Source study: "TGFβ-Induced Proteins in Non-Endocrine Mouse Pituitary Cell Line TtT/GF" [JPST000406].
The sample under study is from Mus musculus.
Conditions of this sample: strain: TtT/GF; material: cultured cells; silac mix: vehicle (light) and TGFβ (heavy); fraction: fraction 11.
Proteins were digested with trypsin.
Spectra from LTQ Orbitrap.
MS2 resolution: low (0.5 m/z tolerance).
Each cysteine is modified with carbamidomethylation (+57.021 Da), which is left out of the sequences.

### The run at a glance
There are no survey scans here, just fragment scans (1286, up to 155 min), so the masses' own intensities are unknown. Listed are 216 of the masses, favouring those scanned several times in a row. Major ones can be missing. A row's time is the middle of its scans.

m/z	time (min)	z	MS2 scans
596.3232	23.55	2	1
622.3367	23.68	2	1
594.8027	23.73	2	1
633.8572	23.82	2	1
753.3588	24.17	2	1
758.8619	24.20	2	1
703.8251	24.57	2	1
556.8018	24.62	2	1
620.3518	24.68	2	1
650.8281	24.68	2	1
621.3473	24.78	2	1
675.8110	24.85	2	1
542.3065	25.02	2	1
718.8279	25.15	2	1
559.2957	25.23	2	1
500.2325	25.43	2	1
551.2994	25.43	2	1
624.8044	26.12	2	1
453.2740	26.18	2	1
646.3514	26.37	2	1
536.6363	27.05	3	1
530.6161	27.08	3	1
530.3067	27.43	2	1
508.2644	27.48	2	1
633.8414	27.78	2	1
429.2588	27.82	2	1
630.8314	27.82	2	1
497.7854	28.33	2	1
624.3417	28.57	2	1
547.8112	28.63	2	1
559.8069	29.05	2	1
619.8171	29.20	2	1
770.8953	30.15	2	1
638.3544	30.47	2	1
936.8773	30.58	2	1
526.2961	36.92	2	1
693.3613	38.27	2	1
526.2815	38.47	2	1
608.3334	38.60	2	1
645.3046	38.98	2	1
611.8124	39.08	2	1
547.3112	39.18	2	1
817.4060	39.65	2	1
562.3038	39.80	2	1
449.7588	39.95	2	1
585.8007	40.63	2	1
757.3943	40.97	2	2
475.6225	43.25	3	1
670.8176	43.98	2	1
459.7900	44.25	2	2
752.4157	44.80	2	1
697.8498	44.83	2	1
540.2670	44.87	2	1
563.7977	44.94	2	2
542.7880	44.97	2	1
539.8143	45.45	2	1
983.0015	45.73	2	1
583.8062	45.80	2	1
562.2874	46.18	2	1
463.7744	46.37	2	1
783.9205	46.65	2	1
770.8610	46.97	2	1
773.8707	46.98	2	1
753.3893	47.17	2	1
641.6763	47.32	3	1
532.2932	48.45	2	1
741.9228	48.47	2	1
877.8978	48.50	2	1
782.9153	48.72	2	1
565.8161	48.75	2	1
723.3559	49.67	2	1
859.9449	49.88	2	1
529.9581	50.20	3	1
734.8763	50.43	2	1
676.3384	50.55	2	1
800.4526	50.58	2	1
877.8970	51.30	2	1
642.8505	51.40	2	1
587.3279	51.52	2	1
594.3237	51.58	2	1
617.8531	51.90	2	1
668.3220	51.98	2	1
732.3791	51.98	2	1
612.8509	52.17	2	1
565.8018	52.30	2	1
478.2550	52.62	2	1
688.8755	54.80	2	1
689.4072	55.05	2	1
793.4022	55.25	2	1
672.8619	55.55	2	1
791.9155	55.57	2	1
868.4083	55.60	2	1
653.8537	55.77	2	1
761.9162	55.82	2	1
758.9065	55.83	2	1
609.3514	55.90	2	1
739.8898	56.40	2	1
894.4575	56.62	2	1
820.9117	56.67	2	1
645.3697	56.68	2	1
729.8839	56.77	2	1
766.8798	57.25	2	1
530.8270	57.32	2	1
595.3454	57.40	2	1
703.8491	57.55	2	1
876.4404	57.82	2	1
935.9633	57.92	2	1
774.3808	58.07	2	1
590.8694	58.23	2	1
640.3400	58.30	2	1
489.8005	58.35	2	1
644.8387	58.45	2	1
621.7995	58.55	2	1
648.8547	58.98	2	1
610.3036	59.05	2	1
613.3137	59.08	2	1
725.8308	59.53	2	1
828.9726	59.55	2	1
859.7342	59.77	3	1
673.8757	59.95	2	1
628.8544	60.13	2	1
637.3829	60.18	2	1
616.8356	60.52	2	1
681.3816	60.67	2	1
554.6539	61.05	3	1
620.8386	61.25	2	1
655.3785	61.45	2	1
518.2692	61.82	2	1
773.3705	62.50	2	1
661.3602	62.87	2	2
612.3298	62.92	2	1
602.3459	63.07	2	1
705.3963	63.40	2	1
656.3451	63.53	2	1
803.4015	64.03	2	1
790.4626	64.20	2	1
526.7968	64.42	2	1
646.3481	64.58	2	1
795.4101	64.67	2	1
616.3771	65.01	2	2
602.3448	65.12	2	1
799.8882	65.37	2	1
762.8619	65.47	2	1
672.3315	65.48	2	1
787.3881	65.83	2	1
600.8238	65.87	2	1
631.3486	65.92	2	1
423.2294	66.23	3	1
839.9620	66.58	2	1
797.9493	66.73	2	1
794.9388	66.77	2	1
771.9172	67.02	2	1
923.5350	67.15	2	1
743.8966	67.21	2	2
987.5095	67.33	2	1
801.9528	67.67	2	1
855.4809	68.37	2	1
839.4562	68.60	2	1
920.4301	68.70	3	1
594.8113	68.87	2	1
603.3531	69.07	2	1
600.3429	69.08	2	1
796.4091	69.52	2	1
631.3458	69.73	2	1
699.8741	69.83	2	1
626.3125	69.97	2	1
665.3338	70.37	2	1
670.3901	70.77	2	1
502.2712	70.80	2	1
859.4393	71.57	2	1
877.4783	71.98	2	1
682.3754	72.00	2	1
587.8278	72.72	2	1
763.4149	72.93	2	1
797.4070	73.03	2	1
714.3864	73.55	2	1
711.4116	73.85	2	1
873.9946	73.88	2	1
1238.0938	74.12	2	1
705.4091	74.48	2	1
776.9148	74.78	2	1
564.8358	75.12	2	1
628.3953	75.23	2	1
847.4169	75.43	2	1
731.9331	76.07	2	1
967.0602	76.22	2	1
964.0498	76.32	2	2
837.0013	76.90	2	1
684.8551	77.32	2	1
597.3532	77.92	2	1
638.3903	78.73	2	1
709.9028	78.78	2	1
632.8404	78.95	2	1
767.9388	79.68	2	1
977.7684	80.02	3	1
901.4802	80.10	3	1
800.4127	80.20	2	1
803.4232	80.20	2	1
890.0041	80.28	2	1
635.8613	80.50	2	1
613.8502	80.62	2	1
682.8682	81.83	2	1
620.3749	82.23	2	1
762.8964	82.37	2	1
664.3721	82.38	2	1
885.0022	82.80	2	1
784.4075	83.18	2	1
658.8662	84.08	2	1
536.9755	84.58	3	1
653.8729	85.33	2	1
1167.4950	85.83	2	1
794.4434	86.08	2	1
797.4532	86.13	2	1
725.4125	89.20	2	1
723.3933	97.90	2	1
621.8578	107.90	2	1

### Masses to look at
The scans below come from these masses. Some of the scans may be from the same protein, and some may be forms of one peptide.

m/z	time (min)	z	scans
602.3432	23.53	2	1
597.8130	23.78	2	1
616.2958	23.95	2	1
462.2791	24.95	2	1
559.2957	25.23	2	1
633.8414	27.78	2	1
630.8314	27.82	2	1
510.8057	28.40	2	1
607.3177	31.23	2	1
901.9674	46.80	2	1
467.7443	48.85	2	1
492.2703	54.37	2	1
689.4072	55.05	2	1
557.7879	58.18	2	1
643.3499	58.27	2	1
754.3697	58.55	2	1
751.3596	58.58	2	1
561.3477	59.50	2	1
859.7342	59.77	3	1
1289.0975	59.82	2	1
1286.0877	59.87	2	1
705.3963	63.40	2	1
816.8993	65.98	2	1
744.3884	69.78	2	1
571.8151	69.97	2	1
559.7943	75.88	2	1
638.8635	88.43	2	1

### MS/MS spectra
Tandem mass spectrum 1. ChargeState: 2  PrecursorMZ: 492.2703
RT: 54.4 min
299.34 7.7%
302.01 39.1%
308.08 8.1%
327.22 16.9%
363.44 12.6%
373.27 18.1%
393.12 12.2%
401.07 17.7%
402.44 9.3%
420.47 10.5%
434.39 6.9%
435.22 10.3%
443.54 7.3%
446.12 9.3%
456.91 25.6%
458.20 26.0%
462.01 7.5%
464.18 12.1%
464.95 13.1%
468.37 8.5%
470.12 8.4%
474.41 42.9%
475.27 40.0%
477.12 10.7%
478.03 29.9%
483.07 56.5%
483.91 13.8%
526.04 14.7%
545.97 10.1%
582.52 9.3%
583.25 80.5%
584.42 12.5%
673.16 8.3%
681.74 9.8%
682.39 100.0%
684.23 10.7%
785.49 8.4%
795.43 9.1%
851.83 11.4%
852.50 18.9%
Matches: {"MGIVGPEFK(+6.02)": "secure"}
Matched peaks: 302.01 is b3; 401.07 is b4; 458.20 is b5; 483.07 is prec-H2O^2; 526.04 is y4; 583.25 is y5; 584.42 is y5 M+1; 682.39 is y6; 684.23 is b7; 795.43 is y7; 852.50 is y8

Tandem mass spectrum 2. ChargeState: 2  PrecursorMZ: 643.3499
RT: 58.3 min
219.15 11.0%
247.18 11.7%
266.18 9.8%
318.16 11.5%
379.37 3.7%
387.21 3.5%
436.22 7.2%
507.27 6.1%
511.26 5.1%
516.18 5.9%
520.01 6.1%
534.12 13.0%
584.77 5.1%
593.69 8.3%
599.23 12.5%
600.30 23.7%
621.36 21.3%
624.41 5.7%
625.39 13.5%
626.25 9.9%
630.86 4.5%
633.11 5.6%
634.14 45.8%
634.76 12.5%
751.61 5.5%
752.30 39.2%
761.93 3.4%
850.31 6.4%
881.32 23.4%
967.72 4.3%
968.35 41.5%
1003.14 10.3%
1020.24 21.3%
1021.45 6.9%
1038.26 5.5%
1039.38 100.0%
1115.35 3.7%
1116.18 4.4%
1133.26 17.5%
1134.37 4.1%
Matches: {"VFASEMNAGIIK(+6.02)": "secure"}
Matched peaks: 219.15 is a2; 247.18 is b2; 266.18 is y2; 318.16 is b3; 379.37 is y3; 387.21 is b4-H2O; 436.22 is y4; 507.27 is y5; 516.18 is b5-H2O; 534.12 is b5; 584.77 is y11-H2O^2; 593.69 is y11^2; 621.36 is y6; 634.14 is prec-H2O^2; 752.30 is y7; 850.31 is b8; 881.32 is y8; 968.35 is y9; 1020.24 is b10; 1039.38 is y10; 1115.35 is b11-H2O; 1133.26 is b11; 1134.37 is b11 M+1

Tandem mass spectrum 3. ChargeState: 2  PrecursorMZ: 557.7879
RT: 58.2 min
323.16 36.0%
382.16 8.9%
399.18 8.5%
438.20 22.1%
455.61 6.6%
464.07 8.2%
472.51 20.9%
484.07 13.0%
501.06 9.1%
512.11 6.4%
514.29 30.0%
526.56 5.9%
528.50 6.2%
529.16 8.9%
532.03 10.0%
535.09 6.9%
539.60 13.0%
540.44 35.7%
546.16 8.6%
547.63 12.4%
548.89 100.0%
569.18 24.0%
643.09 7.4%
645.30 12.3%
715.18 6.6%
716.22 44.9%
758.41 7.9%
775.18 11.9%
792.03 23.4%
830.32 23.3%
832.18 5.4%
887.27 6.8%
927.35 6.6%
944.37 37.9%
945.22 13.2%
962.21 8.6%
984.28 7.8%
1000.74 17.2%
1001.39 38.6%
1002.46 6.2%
Matches: {"IGNNFMDGLK(+6.02)": "secure"}
Matched peaks: 323.16 is y3; 382.16 is b4-NH3; 399.18 is b4; 438.20 is y4; 501.06 is y9^2; 529.16 is b5-NH3; 546.16 is b5; 548.89 is prec-H2O^2; 569.18 is y5; 716.22 is y6; 775.18 is b7-NH3; 830.32 is y7; 832.18 is b8-NH3; 927.35 is y8-NH3; 944.37 is y8; 945.22 is y8 M+1; 962.21 is b9; 984.28 is y9-NH3; 1001.39 is y9; 1002.46 is y9 M+1

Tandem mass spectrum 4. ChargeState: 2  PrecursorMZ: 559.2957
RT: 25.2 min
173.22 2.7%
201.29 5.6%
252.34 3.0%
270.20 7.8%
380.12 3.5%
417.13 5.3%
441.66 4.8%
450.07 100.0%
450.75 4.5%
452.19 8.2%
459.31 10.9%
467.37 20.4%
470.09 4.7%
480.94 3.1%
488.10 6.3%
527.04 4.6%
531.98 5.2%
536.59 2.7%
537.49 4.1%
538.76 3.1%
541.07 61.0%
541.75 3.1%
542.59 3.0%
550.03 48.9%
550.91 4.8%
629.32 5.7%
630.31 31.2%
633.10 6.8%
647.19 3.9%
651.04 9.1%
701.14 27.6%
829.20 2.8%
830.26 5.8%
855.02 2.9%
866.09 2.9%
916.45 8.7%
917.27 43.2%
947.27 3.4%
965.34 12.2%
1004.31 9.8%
Matches: {"LSSEAYSQVK(+6.02)": "secure"}
Matched peaks: 270.20 is b3-H2O; 380.12 is y3; 417.13 is b4; 450.07 is y4-NH3 or y8-H2O^2; 459.31 is y8^2; 467.37 is y4; 470.09 is b5-H2O; 488.10 is b5; 550.03 is prec-H2O^2; 630.31 is y5; 633.10 is b6-H2O; 651.04 is b6; 701.14 is y6; 830.26 is y7; 866.09 is b8; 917.27 is y8; 947.27 is b9-H2O; 965.34 is b9; 1004.31 is y9

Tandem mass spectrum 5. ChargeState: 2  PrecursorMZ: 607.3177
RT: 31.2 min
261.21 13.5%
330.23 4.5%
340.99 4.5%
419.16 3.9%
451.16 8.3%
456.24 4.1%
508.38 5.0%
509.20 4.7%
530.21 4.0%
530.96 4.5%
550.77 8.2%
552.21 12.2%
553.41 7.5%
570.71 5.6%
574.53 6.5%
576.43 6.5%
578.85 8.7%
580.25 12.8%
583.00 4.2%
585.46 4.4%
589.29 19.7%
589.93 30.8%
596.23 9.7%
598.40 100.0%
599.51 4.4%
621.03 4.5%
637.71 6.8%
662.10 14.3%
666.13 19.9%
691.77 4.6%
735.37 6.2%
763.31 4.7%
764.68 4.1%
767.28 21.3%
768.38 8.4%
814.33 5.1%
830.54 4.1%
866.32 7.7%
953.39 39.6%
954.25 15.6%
Matches: {"IFSVTNGGQER(+6.02)": "secure"}
Matched peaks: 261.21 is b2; 330.23 is b3-H2O; 419.16 is a4; 530.21 is b5-H2O; 550.77 is y10^2; 552.21 is y5; 598.40 is prec-H2O^2; 666.13 is y6; 767.28 is y7; 768.38 is y7 M+1; 866.32 is y8; 953.39 is y9; 954.25 is y9 M+1

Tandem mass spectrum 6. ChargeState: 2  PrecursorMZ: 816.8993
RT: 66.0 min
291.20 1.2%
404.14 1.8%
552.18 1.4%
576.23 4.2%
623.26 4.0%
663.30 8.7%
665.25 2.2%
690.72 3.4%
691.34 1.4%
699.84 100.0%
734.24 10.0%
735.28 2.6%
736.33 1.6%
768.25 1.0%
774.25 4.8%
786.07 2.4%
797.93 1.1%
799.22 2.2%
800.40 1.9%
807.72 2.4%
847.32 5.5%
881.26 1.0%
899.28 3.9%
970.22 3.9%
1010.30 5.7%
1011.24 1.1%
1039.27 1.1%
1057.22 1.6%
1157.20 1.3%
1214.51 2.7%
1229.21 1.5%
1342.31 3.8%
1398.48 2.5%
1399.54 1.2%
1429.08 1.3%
Matches: {"YAPSGFYIASGDISGK": "secure"}
Matched peaks: 404.14 is y4; 576.23 is y6; 623.26 is b6; 663.30 is y7; 690.72 is y14-H2O^2; 699.84 is y14^2; 734.24 is y8; 786.07 is b7; 807.72 is prec-H2O^2; 847.32 is y9; 881.26 is b8-H2O; 899.28 is b8; 970.22 is b9; 1010.30 is y10; 1011.24 is y10 M+1; 1214.51 is y12; 1342.31 is b13; 1398.48 is y14; 1399.54 is y14 M+1

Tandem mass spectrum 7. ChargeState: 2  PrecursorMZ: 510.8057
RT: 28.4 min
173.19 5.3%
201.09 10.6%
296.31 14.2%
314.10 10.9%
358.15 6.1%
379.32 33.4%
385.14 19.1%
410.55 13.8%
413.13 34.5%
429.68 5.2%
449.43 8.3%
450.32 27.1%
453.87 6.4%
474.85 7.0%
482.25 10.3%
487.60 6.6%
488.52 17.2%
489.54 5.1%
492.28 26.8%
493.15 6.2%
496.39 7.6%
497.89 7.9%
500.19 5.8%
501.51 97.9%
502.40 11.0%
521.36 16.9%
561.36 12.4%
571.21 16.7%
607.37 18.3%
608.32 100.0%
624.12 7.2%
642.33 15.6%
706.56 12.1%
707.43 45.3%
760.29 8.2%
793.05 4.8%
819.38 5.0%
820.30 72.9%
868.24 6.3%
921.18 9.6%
Matches: {"VTLVSAAPEK(+6.02)": "secure"}
Matched peaks: 173.19 is a2; 201.09 is b2; 314.10 is b3; 379.32 is y3; 385.14 is a4; 413.13 is b4; 450.32 is y4; 482.25 is b5-H2O; 500.19 is b5; 501.51 is prec-H2O^2; 521.36 is y5; 571.21 is b6; 608.32 is y6; 642.33 is b7; 707.43 is y7; 820.30 is y8; 868.24 is b9

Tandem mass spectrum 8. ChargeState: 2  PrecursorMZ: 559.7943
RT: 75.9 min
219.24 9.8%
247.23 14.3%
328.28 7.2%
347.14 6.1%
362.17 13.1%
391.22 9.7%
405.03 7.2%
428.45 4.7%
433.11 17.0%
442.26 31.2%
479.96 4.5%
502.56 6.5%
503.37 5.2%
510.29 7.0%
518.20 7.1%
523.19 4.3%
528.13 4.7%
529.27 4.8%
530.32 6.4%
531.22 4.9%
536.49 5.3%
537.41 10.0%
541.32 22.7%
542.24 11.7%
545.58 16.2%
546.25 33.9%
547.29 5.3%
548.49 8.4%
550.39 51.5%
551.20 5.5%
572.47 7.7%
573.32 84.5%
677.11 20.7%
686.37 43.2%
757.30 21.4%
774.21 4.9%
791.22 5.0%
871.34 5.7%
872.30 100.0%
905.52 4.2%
Matches: {"VFDAIMNFR(+6.02)": "secure"}
Matched peaks: 219.24 is a2; 247.23 is b2; 328.28 is y2; 362.17 is b3; 433.11 is b4; 442.26 is y3; 510.29 is y8^2; 518.20 is a5; 528.13 is b5-H2O; 546.25 is b5; 547.29 is b5 M+1; 550.39 is prec-H2O^2; 573.32 is y4; 677.11 is b6; 686.37 is y5; 757.30 is y6; 774.21 is b7-NH3; 791.22 is b7; 872.30 is y7

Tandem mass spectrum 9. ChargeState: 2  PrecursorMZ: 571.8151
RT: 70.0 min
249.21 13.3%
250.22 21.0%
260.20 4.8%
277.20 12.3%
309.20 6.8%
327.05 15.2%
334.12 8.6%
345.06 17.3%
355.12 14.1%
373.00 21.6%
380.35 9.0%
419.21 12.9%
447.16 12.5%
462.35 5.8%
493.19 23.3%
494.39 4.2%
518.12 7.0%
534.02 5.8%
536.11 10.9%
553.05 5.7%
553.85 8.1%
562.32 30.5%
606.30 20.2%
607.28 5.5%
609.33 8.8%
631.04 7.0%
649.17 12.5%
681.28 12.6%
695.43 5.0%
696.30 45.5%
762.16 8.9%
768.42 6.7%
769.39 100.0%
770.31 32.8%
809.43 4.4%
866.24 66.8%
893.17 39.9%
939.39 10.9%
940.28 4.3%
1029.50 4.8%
Matches: {"IYGISFPDPK(+6.02)": "secure"}
Matched peaks: 249.21 is a2; 250.22 is y2; 277.20 is b2; 334.12 is b3; 419.21 is a4; 447.16 is b4; 462.35 is y4; 534.02 is b5; 562.32 is prec-H2O^2; 609.33 is y5; 681.28 is b6; 696.30 is y6; 809.43 is y7; 866.24 is y8; 893.17 is b8; 1029.50 is y9

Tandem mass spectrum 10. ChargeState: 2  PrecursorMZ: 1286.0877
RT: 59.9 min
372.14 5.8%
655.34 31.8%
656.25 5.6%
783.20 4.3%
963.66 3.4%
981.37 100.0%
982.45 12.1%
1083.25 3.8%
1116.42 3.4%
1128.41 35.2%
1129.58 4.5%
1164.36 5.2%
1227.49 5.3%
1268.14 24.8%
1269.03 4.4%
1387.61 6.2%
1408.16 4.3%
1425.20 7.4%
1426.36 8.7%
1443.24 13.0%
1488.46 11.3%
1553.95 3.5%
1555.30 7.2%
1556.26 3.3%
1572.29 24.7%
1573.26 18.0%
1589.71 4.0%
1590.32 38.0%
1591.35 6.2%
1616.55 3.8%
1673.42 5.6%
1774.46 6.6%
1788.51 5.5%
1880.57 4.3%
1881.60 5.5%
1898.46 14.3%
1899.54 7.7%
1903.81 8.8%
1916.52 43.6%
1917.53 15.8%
Matches: {"VYCNMETGQTCVFPTQPSVPQK": "secure"}
Matched peaks: 372.14 is y3; 655.34 is y6; 656.25 is y6 M+1; 783.20 is y7; 981.37 is y9; 982.45 is y9 M+1; 1083.25 is b9; 1128.41 is y10; 1129.58 is y10 M+1; 1227.49 is y11; 1387.61 is y12; 1425.20 is b12-H2O; 1426.36 is b12-NH3; 1443.24 is b12; 1488.46 is y13; 1572.29 is b13-H2O; 1573.26 is b13-H2O M+1; 1590.32 is b13; 1591.35 is b13 M+1; 1616.55 is y14; 1673.42 is y15; 1788.51 is b15; 1898.46 is b16-H2O; 1903.81 is y17; 1916.52 is b16; 1917.53 is b16 M+1

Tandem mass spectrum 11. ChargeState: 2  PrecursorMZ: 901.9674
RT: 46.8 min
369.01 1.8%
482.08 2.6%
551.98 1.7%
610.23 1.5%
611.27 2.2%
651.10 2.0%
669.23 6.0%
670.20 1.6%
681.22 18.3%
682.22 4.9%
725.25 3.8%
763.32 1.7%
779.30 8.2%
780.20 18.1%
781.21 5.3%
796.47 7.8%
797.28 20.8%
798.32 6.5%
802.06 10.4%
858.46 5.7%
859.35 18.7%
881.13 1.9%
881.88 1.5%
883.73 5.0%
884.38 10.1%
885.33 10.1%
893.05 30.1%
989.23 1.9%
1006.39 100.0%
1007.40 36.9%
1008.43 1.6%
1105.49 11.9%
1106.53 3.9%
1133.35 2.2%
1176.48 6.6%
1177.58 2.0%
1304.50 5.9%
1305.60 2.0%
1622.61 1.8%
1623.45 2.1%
Matches: {"QEQIQAVPIANCQAAR(+6.02)": "secure"}
Matched peaks: 369.01 is b3-NH3; 482.08 is b4-NH3; 610.23 is b5-NH3; 611.27 is y5; 681.22 is b6-NH3; 682.22 is b6-NH3 M+1; 725.25 is y6; 779.30 is b7-H2O; 780.20 is b7-NH3; 781.21 is b7-NH3 M+1; 797.28 is b7; 798.32 is b7 M+1; 893.05 is prec-H2O^2; 1006.39 is y9; 1105.49 is y10; 1106.53 is y10 M+1; 1176.48 is y11; 1177.58 is y11 M+1; 1304.50 is y12; 1305.60 is y12 M+1; 1622.61 is b15; 1623.45 is b15 M+1

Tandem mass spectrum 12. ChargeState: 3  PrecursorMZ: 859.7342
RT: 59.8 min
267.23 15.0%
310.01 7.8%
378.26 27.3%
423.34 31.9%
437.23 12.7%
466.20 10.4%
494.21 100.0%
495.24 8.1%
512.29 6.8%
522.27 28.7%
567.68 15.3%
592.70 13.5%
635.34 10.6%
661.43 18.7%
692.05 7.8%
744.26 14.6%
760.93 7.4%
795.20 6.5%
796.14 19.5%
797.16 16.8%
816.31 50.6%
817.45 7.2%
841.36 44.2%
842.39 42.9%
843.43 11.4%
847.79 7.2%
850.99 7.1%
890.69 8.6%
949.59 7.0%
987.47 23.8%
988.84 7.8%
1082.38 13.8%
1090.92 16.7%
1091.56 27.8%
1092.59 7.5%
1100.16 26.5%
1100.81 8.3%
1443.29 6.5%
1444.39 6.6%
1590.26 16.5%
Against scan 10, this peptide measures about 6.02 Da heavier. Shifted by that mass: that scan's y3 to 378.26, y6 to 661.43, y9 to 987.47.
Matches: {"VYCNMETGQTCVFPTQPSVPQK(+6.02)": "probable"}
Matched peaks: 378.26 is y3; 423.34 is b3; 494.21 is y9^2; 567.68 is y10^2; 592.70 is b10^2; 661.43 is y6; 796.14 is b13^2; 890.69 is y8; 987.47 is y9; 1091.56 is b19-H2O^2; 1100.81 is b19^2

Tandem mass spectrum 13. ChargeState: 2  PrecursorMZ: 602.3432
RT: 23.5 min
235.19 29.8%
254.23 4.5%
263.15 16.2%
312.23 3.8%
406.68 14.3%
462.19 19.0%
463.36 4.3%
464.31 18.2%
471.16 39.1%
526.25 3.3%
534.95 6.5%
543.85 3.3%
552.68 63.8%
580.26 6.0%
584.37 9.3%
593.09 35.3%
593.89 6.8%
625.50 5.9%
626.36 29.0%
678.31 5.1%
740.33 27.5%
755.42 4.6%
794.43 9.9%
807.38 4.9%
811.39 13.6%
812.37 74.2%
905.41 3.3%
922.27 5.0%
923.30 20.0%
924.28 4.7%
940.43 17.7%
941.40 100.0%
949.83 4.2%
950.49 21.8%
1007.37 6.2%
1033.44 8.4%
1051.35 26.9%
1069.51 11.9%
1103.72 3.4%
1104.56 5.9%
Matches: {"VYEGER(+6.02)PLTK(+6.02)": "secure"}
Matched peaks: 235.19 is a2; 254.23 is y2; 263.15 is b2; 406.68 is y7^2; 462.19 is y8-H2O^2; 464.31 is y4; 471.16 is y8^2; 526.25 is b9^2; 543.85 is y9-H2O^2; 552.68 is y9^2; 593.09 is prec-H2O^2; 626.36 is y5; 740.33 is b6; 755.42 is y6; 794.43 is y7-H2O; 812.37 is y7; 941.40 is y8; 950.49 is b8; 1033.44 is b9-H2O; 1051.35 is b9; 1104.56 is y9

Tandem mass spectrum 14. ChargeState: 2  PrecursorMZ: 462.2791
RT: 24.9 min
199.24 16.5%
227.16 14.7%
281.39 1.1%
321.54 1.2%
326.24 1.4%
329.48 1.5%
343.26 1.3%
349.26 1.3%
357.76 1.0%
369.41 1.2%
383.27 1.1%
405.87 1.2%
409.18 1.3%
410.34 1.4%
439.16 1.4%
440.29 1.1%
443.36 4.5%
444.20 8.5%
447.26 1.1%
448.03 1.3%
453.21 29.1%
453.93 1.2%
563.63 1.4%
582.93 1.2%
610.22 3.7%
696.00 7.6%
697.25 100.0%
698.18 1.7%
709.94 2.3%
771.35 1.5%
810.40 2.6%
Matches: {"IISSIEQK(+6.02)": "secure"}
Matched peaks: 199.24 is a2; 227.16 is b2; 453.21 is prec-H2O^2; 610.22 is y5; 697.25 is y6; 698.18 is y6 M+1; 810.40 is y7

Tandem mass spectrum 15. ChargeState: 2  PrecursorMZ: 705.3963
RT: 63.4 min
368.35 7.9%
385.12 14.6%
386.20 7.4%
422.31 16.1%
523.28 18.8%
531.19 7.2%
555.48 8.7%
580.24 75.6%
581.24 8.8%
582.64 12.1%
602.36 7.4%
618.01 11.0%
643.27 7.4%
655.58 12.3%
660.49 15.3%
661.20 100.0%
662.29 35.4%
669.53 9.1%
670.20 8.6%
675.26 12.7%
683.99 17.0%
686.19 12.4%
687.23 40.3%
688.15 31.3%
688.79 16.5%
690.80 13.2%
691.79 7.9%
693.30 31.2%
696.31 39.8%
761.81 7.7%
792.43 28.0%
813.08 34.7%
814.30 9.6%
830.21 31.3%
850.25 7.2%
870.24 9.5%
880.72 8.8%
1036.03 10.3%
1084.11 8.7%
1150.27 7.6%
Matches: {"VFQNEVLGTLQR(+6.02)": "secure"}
Matched peaks: 422.31 is y3; 523.28 is y4; 580.24 is y5; 581.24 is y5 M+1; 582.64 is y10^2; 618.01 is b5; 675.26 is y6-H2O; 693.30 is y6; 696.31 is prec-H2O^2; 792.43 is y7; 830.21 is b7; 870.24 is b8-NH3

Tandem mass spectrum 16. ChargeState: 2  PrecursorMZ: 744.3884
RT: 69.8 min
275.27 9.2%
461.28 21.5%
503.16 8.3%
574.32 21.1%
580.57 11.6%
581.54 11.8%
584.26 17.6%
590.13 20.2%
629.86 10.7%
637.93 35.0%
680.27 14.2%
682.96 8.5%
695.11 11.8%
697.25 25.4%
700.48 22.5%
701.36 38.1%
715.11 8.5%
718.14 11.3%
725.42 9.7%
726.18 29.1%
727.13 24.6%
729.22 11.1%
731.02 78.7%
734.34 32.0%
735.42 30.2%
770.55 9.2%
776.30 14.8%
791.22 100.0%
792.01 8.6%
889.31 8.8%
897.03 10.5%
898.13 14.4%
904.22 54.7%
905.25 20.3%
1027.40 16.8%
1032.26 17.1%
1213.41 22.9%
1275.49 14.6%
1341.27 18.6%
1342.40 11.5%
Matches: {"VLDQQLGCLWQK": "secure"}
Matched peaks: 275.27 is y2; 461.28 is y3; 574.32 is y4; 584.26 is b5; 637.93 is y10^2; 680.27 is b6-NH3; 695.11 is y11^2; 697.25 is b6; 734.34 is y5; 791.22 is y6; 904.22 is y7; 905.25 is y7 M+1; 1027.40 is b9; 1032.26 is y8; 1213.41 is b10; 1275.49 is y10

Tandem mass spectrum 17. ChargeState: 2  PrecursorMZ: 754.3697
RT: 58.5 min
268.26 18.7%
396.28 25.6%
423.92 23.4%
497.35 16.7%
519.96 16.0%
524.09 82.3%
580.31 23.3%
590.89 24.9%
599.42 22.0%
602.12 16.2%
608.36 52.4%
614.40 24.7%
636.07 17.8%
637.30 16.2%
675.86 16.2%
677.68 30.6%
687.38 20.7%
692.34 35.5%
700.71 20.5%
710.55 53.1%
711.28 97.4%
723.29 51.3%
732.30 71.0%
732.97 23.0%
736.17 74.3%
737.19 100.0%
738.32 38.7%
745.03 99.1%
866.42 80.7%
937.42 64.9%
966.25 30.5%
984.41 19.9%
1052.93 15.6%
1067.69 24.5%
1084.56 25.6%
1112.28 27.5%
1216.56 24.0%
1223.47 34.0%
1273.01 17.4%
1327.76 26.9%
Matches: {"YEMFAQTLQQSR(+6.02)": "secure"}
Matched peaks: 268.26 is y2; 396.28 is y3; 423.92 is b3; 524.09 is y4; 599.42 is y10-H2O^2; 608.36 is y10^2; 738.32 is y6; 745.03 is prec-H2O^2; 866.42 is y7; 937.42 is y8; 984.41 is b8; 1084.56 is y9; 1112.28 is b9; 1223.47 is b10-NH3

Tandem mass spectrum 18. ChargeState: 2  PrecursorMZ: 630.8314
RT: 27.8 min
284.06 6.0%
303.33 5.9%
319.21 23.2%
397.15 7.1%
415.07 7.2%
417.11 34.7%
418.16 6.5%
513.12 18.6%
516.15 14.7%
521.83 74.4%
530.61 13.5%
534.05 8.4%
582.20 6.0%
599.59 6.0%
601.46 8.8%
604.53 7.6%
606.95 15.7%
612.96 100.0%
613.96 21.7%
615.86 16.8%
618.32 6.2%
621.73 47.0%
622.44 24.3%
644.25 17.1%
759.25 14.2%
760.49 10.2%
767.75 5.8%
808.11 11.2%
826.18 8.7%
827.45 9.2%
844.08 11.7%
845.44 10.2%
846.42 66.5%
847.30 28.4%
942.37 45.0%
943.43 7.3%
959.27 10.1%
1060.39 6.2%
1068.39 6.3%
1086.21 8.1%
Matches: {"LSTLSDQVNQR": "secure"}
Matched peaks: 284.06 is b3-H2O; 397.15 is b4-H2O; 415.07 is b4; 417.11 is y3; 418.16 is y3 M+1; 516.15 is y4; 521.83 is y9-H2O^2; 530.61 is y9^2; 621.73 is prec-H2O^2; 644.25 is y5; 759.25 is y6; 846.42 is y7; 847.30 is y7 M+1; 942.37 is y8-NH3; 943.43 is y8-NH3 M+1; 959.27 is y8; 1060.39 is y9; 1068.39 is b10-H2O

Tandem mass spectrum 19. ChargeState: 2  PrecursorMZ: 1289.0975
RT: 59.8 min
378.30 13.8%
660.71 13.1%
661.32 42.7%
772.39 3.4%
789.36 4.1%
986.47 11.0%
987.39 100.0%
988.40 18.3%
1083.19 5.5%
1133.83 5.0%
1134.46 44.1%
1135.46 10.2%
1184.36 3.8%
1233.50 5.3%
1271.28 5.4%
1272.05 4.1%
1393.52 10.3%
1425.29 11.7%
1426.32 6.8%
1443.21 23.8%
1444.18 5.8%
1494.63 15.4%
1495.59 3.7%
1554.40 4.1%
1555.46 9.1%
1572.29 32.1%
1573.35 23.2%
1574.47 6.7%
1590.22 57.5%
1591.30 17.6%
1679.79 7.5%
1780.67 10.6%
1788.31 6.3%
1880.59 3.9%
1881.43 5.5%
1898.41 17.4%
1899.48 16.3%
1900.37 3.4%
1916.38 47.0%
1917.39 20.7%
The same neutral mass as scan 12, in a different charge state and at about the same time. Recurring here: scan 12's y3, y6 and y9.
Matches: {"VYCNMETGQTCVFPTQPSVPQK(+6.02)": "probable"}
Matched peaks: 378.30 is y3; 661.32 is y6; 772.39 is y7-NH3; 789.36 is y7; 987.39 is y9; 988.40 is y9 M+1; 1083.19 is b9; 1134.46 is y10; 1135.46 is y10 M+1; 1184.36 is b10; 1233.50 is y11; 1393.52 is y12; 1425.29 is b12-H2O; 1443.21 is b12; 1444.18 is b12 M+1; 1494.63 is y13; 1495.59 is y13 M+1; 1572.29 is b13-H2O; 1573.35 is b13-H2O M+1; 1590.22 is b13; 1591.30 is b13 M+1; 1679.79 is y15; 1780.67 is y16; 1898.41 is b16-H2O; 1899.48 is b16-H2O M+1; 1916.38 is b16; 1917.39 is b16 M+1

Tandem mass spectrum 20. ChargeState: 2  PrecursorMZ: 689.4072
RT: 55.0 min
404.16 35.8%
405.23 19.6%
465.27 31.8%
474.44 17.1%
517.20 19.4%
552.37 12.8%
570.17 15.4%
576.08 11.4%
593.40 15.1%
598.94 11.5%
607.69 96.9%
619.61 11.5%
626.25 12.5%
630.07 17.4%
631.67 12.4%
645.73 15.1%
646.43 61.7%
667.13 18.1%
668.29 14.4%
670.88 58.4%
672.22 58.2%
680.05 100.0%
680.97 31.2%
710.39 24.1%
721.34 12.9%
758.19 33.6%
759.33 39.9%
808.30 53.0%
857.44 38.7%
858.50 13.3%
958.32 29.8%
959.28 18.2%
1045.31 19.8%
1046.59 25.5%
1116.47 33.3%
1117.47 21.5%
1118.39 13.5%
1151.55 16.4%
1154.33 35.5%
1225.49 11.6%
Matches: {"IIETLSQQLQAK(+6.02)": "secure"}
Matched peaks: 465.27 is y4; 552.37 is b5-H2O; 570.17 is b5; 576.08 is y10^2 or y5-NH3; 593.40 is y5; 680.05 is prec-H2O^2; 721.34 is y6; 808.30 is y7; 1151.55 is y10; 1154.33 is b10; 1225.49 is b11

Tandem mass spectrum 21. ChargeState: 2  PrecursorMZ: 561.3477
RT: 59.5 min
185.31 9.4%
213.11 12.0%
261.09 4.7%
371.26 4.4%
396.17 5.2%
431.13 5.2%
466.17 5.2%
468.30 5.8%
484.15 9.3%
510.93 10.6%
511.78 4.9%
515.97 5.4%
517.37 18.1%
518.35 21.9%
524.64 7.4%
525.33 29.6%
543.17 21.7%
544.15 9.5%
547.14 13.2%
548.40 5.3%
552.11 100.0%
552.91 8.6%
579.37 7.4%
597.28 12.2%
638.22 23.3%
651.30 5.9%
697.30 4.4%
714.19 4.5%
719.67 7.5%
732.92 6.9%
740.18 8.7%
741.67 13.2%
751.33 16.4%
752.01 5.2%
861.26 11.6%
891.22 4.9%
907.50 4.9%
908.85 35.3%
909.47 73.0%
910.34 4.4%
Matches: {"VIGTLLGTVDK(+6.02)": "secure"}
Matched peaks: 185.31 is a2; 213.11 is b2; 371.26 is b4; 466.17 is b5-H2O; 468.30 is y4; 484.15 is b5; 525.33 is y5; 552.11 is prec-H2O^2; 579.37 is b6-H2O; 597.28 is b6; 638.22 is y6; 751.33 is y7; 909.47 is y9; 910.34 is y9 M+1

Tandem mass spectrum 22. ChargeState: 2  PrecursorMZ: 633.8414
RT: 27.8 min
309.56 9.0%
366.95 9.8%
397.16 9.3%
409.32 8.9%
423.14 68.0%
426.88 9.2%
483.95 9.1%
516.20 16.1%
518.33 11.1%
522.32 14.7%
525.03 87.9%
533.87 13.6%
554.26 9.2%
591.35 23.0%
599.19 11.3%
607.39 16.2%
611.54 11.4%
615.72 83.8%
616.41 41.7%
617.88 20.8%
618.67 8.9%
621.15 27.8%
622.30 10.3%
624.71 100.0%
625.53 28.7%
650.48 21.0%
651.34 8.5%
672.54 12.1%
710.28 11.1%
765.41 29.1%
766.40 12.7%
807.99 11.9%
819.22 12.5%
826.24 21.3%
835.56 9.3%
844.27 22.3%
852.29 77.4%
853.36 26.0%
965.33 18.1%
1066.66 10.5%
Compared with scan 18, the neutral mass is about 6.02 Da heavier. Moved by the same mass: that scan's y3 to 423.14, y4 to 522.32, y5 to 650.48, y6 to 765.41, y7 to 852.29.
Matches: {"LSTLSDQVNQR(+6.02)": "secure"}
Matched peaks: 397.16 is b4-H2O; 423.14 is y3; 426.88 is y7^2; 522.32 is y4; 533.87 is y9^2; 599.19 is b6-H2O; 624.71 is prec-H2O^2; 650.48 is y5; 651.34 is y5 M+1; 765.41 is y6; 766.40 is y6 M+1; 826.24 is b8-H2O; 844.27 is b8; 852.29 is y7; 853.36 is y7 M+1; 965.33 is y8; 1066.66 is y9

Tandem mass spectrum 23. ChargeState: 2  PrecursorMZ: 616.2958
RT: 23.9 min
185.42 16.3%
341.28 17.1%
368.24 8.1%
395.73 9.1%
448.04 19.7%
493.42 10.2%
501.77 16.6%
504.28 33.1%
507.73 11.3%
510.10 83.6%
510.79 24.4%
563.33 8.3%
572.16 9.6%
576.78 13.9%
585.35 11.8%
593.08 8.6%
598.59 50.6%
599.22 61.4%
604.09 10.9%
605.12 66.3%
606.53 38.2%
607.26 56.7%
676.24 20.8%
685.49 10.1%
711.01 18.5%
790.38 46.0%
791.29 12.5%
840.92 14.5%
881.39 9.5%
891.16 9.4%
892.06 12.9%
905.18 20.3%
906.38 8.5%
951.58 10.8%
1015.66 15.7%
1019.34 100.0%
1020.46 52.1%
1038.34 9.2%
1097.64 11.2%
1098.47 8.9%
Matches: {"IVNDNATYCR(+6.02)": "secure"}
Matched peaks: 341.28 is y2; 395.73 is y6^2; 504.28 is y3; 510.10 is y8^2; 605.12 is y4; 607.26 is prec-H2O^2; 676.24 is y5; 790.38 is y6; 791.29 is y6 M+1; 891.16 is b8; 905.18 is y7; 906.38 is y7 M+1; 1019.34 is y8; 1020.46 is y8 M+1

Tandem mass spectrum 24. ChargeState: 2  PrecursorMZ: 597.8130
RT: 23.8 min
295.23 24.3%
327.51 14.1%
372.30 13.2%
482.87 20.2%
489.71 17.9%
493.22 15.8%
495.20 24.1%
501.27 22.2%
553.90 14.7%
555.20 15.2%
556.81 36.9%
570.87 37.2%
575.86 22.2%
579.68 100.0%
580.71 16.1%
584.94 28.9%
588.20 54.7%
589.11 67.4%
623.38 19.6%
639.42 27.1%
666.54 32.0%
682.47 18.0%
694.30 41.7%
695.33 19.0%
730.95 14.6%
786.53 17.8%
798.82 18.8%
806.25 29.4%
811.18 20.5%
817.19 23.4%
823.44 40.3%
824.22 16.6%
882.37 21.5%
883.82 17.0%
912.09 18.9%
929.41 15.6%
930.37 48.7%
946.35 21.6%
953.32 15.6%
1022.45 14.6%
Matches: {"ATAQEAQSLGGR(+6.02)": "secure"}
Matched peaks: 295.23 is y3; 372.30 is b4; 495.20 is y5; 501.27 is b5; 555.20 is b6-NH3; 589.11 is prec-H2O^2; 623.38 is y6; 694.30 is y7; 695.33 is y7 M+1; 823.44 is y8; 882.37 is b9-H2O; 1022.45 is y10

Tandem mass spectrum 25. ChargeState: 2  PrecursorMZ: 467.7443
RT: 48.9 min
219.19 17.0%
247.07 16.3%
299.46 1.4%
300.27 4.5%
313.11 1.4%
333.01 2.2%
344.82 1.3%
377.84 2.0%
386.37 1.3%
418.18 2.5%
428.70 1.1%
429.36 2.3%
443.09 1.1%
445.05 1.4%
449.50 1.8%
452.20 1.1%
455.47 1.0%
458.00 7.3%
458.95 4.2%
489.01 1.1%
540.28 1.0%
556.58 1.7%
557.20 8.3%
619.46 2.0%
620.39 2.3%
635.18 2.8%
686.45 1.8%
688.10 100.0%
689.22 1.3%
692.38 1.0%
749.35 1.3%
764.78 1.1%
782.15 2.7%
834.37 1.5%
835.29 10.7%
Matches: {"VFMQEFK(+6.02)": "secure"}
Matched peaks: 219.19 is a2; 247.07 is b2; 300.27 is y2; 418.18 is y6^2; 429.36 is y3; 557.20 is y4; 635.18 is b5; 688.10 is y5; 689.22 is y5 M+1; 782.15 is b6; 835.29 is y6

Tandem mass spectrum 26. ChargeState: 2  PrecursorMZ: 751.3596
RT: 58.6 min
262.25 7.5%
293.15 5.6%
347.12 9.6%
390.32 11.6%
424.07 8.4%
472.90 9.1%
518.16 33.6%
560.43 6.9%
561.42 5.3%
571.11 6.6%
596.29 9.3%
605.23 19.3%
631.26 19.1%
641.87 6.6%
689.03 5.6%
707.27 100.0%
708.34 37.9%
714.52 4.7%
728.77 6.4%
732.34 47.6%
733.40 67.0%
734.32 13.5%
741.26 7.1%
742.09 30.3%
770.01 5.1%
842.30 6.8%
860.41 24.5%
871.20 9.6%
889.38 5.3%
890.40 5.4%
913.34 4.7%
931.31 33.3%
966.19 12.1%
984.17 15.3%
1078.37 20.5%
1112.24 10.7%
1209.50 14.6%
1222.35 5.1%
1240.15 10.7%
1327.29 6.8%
Compared with scan 17, this peptide measures about 6.02 Da lighter. The peaks in common include that scan's b3, b8 and b9. Moved by the same mass: scan 17's y2 to 262.25, y3 to 390.32, y4 to 518.16, y6 to 732.34, y7 to 860.41.
Matches: {"YEMFAQTLQQSR": "secure"}
Matched peaks: 262.25 is y2; 293.15 is b2; 390.32 is y3; 424.07 is b3; 518.16 is y4; 571.11 is b4; 596.29 is y10-H2O^2; 605.23 is y10^2; 631.26 is y5; 732.34 is y6; 742.09 is prec-H2O^2; 770.01 is b6; 842.30 is y7-H2O; 860.41 is y7; 871.20 is b7; 913.34 is y8-H2O; 931.31 is y8; 966.19 is b8-H2O; 984.17 is b8; 1078.37 is y9; 1112.24 is b9; 1209.50 is y10; 1222.35 is b10-H2O; 1327.29 is b11

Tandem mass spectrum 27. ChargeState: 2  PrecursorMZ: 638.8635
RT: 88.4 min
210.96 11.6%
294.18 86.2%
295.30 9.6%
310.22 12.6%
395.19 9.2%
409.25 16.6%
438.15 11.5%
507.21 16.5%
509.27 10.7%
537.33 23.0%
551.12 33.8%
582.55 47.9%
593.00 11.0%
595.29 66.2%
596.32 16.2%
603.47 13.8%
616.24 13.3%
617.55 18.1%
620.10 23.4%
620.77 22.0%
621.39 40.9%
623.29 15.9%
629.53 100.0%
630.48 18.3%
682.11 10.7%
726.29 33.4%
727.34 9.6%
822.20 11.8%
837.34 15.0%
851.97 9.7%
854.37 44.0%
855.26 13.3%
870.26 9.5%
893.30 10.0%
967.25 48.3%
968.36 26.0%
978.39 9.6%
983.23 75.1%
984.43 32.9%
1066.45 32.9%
Matches: {"LPVIQMWDLR(+6.02)": "secure"}
Matched peaks: 210.96 is b2; 294.18 is y2; 310.22 is b3; 395.19 is a4; 409.25 is y3; 551.12 is b5; 582.55 is y9^2; 595.29 is y4; 596.32 is y4 M+1; 629.53 is prec-H2O^2; 682.11 is b6; 726.29 is y5; 727.34 is y5 M+1; 837.34 is y6-NH3; 854.37 is y6; 855.26 is y6 M+1; 967.25 is y7; 968.36 is y7 M+1; 983.23 is b8; 1066.45 is y8

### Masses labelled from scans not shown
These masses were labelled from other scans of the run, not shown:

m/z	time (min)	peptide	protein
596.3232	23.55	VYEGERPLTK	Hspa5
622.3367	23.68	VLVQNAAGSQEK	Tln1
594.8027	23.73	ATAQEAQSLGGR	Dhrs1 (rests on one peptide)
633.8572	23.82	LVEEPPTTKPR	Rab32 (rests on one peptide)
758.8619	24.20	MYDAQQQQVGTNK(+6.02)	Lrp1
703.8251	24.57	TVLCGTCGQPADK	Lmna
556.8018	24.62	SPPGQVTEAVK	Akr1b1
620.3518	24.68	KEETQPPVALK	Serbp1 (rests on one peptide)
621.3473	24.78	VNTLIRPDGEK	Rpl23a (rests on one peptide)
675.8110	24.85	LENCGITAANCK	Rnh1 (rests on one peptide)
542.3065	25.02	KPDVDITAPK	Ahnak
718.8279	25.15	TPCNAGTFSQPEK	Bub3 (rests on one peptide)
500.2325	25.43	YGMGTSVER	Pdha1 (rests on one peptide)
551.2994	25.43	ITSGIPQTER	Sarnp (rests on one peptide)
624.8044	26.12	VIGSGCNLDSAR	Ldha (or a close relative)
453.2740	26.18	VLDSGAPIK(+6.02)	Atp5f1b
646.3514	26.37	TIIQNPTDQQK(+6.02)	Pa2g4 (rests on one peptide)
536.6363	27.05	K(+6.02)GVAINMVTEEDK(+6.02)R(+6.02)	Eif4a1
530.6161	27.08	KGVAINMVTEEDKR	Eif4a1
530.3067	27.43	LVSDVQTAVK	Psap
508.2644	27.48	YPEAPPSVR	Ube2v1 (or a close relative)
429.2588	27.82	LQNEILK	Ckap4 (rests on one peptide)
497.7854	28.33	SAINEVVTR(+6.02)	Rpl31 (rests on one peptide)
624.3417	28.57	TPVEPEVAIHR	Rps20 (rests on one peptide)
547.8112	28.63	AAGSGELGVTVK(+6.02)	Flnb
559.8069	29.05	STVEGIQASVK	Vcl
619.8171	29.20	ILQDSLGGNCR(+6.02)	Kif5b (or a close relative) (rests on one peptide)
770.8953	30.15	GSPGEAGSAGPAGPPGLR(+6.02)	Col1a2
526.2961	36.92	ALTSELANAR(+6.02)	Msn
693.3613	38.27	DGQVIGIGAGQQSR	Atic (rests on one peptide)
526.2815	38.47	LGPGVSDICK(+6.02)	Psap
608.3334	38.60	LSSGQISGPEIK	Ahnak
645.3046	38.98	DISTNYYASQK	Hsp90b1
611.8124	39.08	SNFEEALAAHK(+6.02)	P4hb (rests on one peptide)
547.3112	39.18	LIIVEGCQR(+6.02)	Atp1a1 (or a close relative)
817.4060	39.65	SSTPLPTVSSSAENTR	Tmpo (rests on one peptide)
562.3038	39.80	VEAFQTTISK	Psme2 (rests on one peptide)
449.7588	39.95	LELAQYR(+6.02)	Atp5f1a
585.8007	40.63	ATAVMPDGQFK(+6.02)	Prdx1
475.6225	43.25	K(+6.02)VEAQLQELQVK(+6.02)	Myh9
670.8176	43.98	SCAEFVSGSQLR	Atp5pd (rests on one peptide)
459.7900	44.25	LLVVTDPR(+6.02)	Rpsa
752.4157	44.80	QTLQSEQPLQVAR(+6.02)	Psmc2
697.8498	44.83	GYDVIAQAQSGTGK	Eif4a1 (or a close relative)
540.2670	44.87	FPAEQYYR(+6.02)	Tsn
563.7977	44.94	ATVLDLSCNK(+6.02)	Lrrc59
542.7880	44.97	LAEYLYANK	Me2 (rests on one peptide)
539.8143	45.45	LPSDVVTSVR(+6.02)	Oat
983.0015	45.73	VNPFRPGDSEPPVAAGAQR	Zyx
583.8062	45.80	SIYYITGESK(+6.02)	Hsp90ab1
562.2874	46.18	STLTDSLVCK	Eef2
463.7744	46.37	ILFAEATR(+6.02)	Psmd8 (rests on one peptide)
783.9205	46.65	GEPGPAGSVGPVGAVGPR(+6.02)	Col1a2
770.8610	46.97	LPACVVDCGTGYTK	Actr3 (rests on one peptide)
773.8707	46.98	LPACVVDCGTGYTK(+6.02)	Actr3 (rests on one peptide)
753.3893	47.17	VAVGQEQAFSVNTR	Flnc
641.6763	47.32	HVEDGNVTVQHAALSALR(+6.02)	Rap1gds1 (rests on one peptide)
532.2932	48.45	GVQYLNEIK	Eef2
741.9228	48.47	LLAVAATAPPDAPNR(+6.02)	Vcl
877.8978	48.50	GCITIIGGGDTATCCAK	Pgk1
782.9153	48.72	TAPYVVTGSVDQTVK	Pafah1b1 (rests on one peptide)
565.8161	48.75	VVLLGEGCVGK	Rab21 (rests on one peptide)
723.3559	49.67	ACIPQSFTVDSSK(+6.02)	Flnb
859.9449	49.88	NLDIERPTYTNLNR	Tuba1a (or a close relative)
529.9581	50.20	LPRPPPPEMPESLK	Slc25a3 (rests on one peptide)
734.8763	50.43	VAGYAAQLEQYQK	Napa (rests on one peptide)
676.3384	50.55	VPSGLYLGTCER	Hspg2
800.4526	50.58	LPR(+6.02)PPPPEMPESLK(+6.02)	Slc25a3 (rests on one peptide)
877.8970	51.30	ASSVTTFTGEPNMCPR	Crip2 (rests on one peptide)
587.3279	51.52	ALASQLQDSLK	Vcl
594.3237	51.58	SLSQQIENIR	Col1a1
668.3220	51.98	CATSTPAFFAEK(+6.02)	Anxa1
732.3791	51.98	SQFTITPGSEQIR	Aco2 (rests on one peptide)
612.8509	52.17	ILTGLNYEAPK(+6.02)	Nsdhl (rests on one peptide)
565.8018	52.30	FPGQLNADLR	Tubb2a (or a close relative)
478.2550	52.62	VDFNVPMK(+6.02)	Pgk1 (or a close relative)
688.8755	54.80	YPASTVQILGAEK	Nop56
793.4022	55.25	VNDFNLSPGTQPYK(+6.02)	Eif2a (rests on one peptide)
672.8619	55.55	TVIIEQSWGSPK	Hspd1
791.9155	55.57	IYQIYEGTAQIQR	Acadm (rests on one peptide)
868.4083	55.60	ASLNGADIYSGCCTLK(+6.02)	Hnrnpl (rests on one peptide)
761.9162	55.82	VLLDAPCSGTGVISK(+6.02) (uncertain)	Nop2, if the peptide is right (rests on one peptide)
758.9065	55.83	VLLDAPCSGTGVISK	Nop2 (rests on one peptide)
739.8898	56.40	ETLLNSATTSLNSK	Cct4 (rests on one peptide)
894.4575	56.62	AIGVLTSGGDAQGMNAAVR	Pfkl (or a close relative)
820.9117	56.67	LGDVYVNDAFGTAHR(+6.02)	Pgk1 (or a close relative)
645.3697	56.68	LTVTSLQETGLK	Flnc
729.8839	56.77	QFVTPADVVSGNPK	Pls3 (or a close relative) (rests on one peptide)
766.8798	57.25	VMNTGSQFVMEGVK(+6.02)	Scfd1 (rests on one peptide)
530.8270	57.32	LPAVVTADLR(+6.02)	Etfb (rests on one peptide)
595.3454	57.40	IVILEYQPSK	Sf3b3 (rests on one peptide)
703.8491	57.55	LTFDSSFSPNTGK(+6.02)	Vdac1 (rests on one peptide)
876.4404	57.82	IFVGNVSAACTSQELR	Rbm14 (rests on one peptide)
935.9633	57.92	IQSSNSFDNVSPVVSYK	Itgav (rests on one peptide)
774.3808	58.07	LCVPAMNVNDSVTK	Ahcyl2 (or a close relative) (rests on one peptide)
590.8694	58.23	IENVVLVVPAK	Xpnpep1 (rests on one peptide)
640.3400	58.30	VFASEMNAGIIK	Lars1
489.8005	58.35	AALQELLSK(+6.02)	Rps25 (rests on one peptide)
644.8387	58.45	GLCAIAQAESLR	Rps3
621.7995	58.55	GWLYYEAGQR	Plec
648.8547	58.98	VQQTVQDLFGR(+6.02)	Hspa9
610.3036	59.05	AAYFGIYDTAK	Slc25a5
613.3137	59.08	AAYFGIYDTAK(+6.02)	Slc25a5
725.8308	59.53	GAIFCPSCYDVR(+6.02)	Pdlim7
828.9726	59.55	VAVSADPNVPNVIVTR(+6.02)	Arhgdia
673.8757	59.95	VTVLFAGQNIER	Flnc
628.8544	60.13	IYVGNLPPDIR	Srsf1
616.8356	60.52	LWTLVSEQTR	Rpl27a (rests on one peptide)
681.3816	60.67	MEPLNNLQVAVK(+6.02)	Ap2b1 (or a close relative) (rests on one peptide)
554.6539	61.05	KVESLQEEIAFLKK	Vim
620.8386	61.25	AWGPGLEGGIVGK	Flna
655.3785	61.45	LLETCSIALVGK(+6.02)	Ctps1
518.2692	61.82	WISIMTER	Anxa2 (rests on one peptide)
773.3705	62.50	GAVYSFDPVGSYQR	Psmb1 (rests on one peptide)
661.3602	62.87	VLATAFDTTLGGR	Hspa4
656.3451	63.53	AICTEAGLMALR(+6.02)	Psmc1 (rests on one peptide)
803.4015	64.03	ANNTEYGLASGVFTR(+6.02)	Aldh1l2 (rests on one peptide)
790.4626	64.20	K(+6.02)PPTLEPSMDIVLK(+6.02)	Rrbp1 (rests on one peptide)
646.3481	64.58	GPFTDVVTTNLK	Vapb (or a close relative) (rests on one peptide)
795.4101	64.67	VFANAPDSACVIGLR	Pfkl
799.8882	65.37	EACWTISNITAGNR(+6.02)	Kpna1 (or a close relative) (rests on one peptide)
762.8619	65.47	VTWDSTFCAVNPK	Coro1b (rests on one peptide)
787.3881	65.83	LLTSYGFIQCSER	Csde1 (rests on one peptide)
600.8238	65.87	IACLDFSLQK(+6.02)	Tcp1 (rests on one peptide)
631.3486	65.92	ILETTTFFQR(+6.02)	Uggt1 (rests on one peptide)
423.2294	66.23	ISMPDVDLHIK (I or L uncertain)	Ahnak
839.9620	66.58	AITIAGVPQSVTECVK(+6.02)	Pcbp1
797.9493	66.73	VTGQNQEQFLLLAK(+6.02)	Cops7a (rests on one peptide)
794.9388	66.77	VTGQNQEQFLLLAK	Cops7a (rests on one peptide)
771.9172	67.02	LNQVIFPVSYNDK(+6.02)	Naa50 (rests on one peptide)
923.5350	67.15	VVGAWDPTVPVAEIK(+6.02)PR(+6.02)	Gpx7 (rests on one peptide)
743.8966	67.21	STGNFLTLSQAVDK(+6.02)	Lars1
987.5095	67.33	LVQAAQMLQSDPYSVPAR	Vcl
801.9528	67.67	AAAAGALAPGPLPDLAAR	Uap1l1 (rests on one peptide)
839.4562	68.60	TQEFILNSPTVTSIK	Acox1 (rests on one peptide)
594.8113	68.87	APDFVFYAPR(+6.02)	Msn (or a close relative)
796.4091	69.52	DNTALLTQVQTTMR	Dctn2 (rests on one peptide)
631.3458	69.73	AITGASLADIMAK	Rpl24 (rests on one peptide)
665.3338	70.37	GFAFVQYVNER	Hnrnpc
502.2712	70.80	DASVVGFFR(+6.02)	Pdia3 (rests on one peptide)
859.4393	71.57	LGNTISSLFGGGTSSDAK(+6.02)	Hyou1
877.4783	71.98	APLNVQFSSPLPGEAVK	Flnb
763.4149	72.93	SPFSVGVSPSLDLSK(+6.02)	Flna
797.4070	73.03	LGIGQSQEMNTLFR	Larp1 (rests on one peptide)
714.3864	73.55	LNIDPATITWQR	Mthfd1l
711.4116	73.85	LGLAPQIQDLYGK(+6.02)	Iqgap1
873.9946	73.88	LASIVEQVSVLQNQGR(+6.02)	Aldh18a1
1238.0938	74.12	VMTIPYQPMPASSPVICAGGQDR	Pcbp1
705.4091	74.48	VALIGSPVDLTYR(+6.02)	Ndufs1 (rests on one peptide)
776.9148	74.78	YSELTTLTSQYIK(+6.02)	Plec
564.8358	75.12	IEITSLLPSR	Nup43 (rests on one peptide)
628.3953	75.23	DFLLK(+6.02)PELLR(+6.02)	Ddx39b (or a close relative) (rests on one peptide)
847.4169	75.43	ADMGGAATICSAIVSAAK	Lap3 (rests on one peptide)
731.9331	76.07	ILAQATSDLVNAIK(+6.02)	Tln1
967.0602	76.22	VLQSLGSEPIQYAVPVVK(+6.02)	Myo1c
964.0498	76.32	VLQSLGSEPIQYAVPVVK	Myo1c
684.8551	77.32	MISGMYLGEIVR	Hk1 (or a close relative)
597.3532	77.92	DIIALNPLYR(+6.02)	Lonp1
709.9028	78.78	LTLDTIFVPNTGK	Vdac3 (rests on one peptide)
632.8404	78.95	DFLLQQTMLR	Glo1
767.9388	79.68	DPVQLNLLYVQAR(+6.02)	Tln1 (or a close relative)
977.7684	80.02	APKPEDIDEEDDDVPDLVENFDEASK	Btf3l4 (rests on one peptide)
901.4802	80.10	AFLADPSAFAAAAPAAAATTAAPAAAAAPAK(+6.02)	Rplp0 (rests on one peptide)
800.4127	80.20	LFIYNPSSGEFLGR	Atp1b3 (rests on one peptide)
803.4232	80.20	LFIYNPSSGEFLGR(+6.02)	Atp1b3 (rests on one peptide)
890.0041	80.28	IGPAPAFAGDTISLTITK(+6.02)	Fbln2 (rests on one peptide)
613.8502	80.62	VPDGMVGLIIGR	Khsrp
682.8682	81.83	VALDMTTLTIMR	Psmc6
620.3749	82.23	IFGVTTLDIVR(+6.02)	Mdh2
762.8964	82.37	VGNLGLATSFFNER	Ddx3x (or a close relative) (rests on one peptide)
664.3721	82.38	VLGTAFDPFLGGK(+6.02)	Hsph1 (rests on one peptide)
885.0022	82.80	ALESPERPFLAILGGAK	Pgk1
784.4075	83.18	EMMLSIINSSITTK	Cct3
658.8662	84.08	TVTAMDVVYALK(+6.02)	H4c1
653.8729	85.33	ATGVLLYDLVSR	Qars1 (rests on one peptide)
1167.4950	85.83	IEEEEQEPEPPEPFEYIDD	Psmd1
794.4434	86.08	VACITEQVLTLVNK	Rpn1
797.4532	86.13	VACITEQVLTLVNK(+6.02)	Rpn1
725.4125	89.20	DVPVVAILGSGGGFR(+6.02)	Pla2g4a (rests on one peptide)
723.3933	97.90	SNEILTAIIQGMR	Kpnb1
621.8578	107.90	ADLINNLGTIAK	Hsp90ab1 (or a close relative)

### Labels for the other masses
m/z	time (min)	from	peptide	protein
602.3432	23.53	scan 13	VYEGER(+6.02)PLTK(+6.02)	Hspa5
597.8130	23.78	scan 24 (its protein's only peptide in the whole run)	ATAQEAQSLGGR(+6.02)	Dhrs1 (rests on one peptide)
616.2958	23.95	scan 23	IVNDNATYCR(+6.02)	Nop56
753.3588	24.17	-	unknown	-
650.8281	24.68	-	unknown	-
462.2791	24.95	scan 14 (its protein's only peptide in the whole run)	IISSIEQK(+6.02)	Ywhae (rests on one peptide)
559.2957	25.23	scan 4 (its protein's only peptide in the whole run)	LSSEAYSQVK(+6.02)	Nsun2 (rests on one peptide)
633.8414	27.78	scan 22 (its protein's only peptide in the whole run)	LSTLSDQVNQR(+6.02)	Myo18a (rests on one peptide)
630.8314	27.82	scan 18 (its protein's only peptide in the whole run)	LSTLSDQVNQR	Myo18a (rests on one peptide)
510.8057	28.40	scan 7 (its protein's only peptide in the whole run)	VTLVSAAPEK(+6.02)	Acot13 (rests on one peptide)
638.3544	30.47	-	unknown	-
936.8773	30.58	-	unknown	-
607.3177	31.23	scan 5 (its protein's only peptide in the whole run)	IFSVTNGGQER(+6.02)	Maoa (rests on one peptide)
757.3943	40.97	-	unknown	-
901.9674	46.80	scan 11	QEQIQAVPIANCQAAR(+6.02)	Plec
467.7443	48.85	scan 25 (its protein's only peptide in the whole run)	VFMQEFK(+6.02)	Arpc2 (rests on one peptide)
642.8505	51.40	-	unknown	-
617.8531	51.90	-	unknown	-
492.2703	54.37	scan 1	MGIVGPEFK(+6.02)	Plec
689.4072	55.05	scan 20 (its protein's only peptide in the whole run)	IIETLSQQLQAK(+6.02)	Pfdn2 (rests on one peptide)
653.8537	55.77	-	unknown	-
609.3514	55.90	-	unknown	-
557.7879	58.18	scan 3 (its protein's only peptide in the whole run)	IGNNFMDGLK(+6.02)	Cnn1 (rests on one peptide)
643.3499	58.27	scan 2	VFASEMNAGIIK(+6.02)	Lars1
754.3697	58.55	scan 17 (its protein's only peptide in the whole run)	YEMFAQTLQQSR(+6.02)	Vcp (rests on one peptide)
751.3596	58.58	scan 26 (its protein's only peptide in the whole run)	YEMFAQTLQQSR	Vcp (rests on one peptide)
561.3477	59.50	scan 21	VIGTLLGTVDK(+6.02)	Eif3f
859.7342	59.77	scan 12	VYCNMETGQTCVFPTQPSVPQK(+6.02)	Col1a1
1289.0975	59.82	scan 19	VYCNMETGQTCVFPTQPSVPQK(+6.02)	Col1a1
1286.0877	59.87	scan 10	VYCNMETGQTCVFPTQPSVPQK	Col1a1
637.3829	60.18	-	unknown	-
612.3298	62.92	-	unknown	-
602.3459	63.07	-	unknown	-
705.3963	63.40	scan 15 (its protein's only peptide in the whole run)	VFQNEVLGTLQR(+6.02)	Eif2b5 (rests on one peptide)
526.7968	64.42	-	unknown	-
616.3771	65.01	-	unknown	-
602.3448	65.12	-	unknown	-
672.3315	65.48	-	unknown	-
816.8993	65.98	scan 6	YAPSGFYIASGDISGK	Wdr1
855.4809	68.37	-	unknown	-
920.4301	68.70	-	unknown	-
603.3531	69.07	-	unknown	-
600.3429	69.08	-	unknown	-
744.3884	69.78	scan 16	VLDQQLGCLWQK	Wdr1
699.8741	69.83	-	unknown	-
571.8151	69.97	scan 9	IYGISFPDPK(+6.02)	Tars1
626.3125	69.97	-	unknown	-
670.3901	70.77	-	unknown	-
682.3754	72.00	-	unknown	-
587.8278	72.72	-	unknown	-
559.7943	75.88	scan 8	VFDAIMNFR(+6.02)	Eef2
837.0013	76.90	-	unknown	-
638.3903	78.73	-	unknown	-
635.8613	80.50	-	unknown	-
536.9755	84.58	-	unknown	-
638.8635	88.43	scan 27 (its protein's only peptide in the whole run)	LPVIQMWDLR(+6.02)	Sec31a (rests on one peptide)

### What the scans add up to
- Scans 1 and 11: 2 peptides of Plectin (Plec, Q9QXS1). These scans cover residues 1375-1390 and 4137-4145 of its 4691 residues.
- Scans 6 and 16: 2 peptides of WD repeat-containing protein 1 (Wdr1, O88342). These scans cover residues 66-81 and 278-289 of its 606 residues.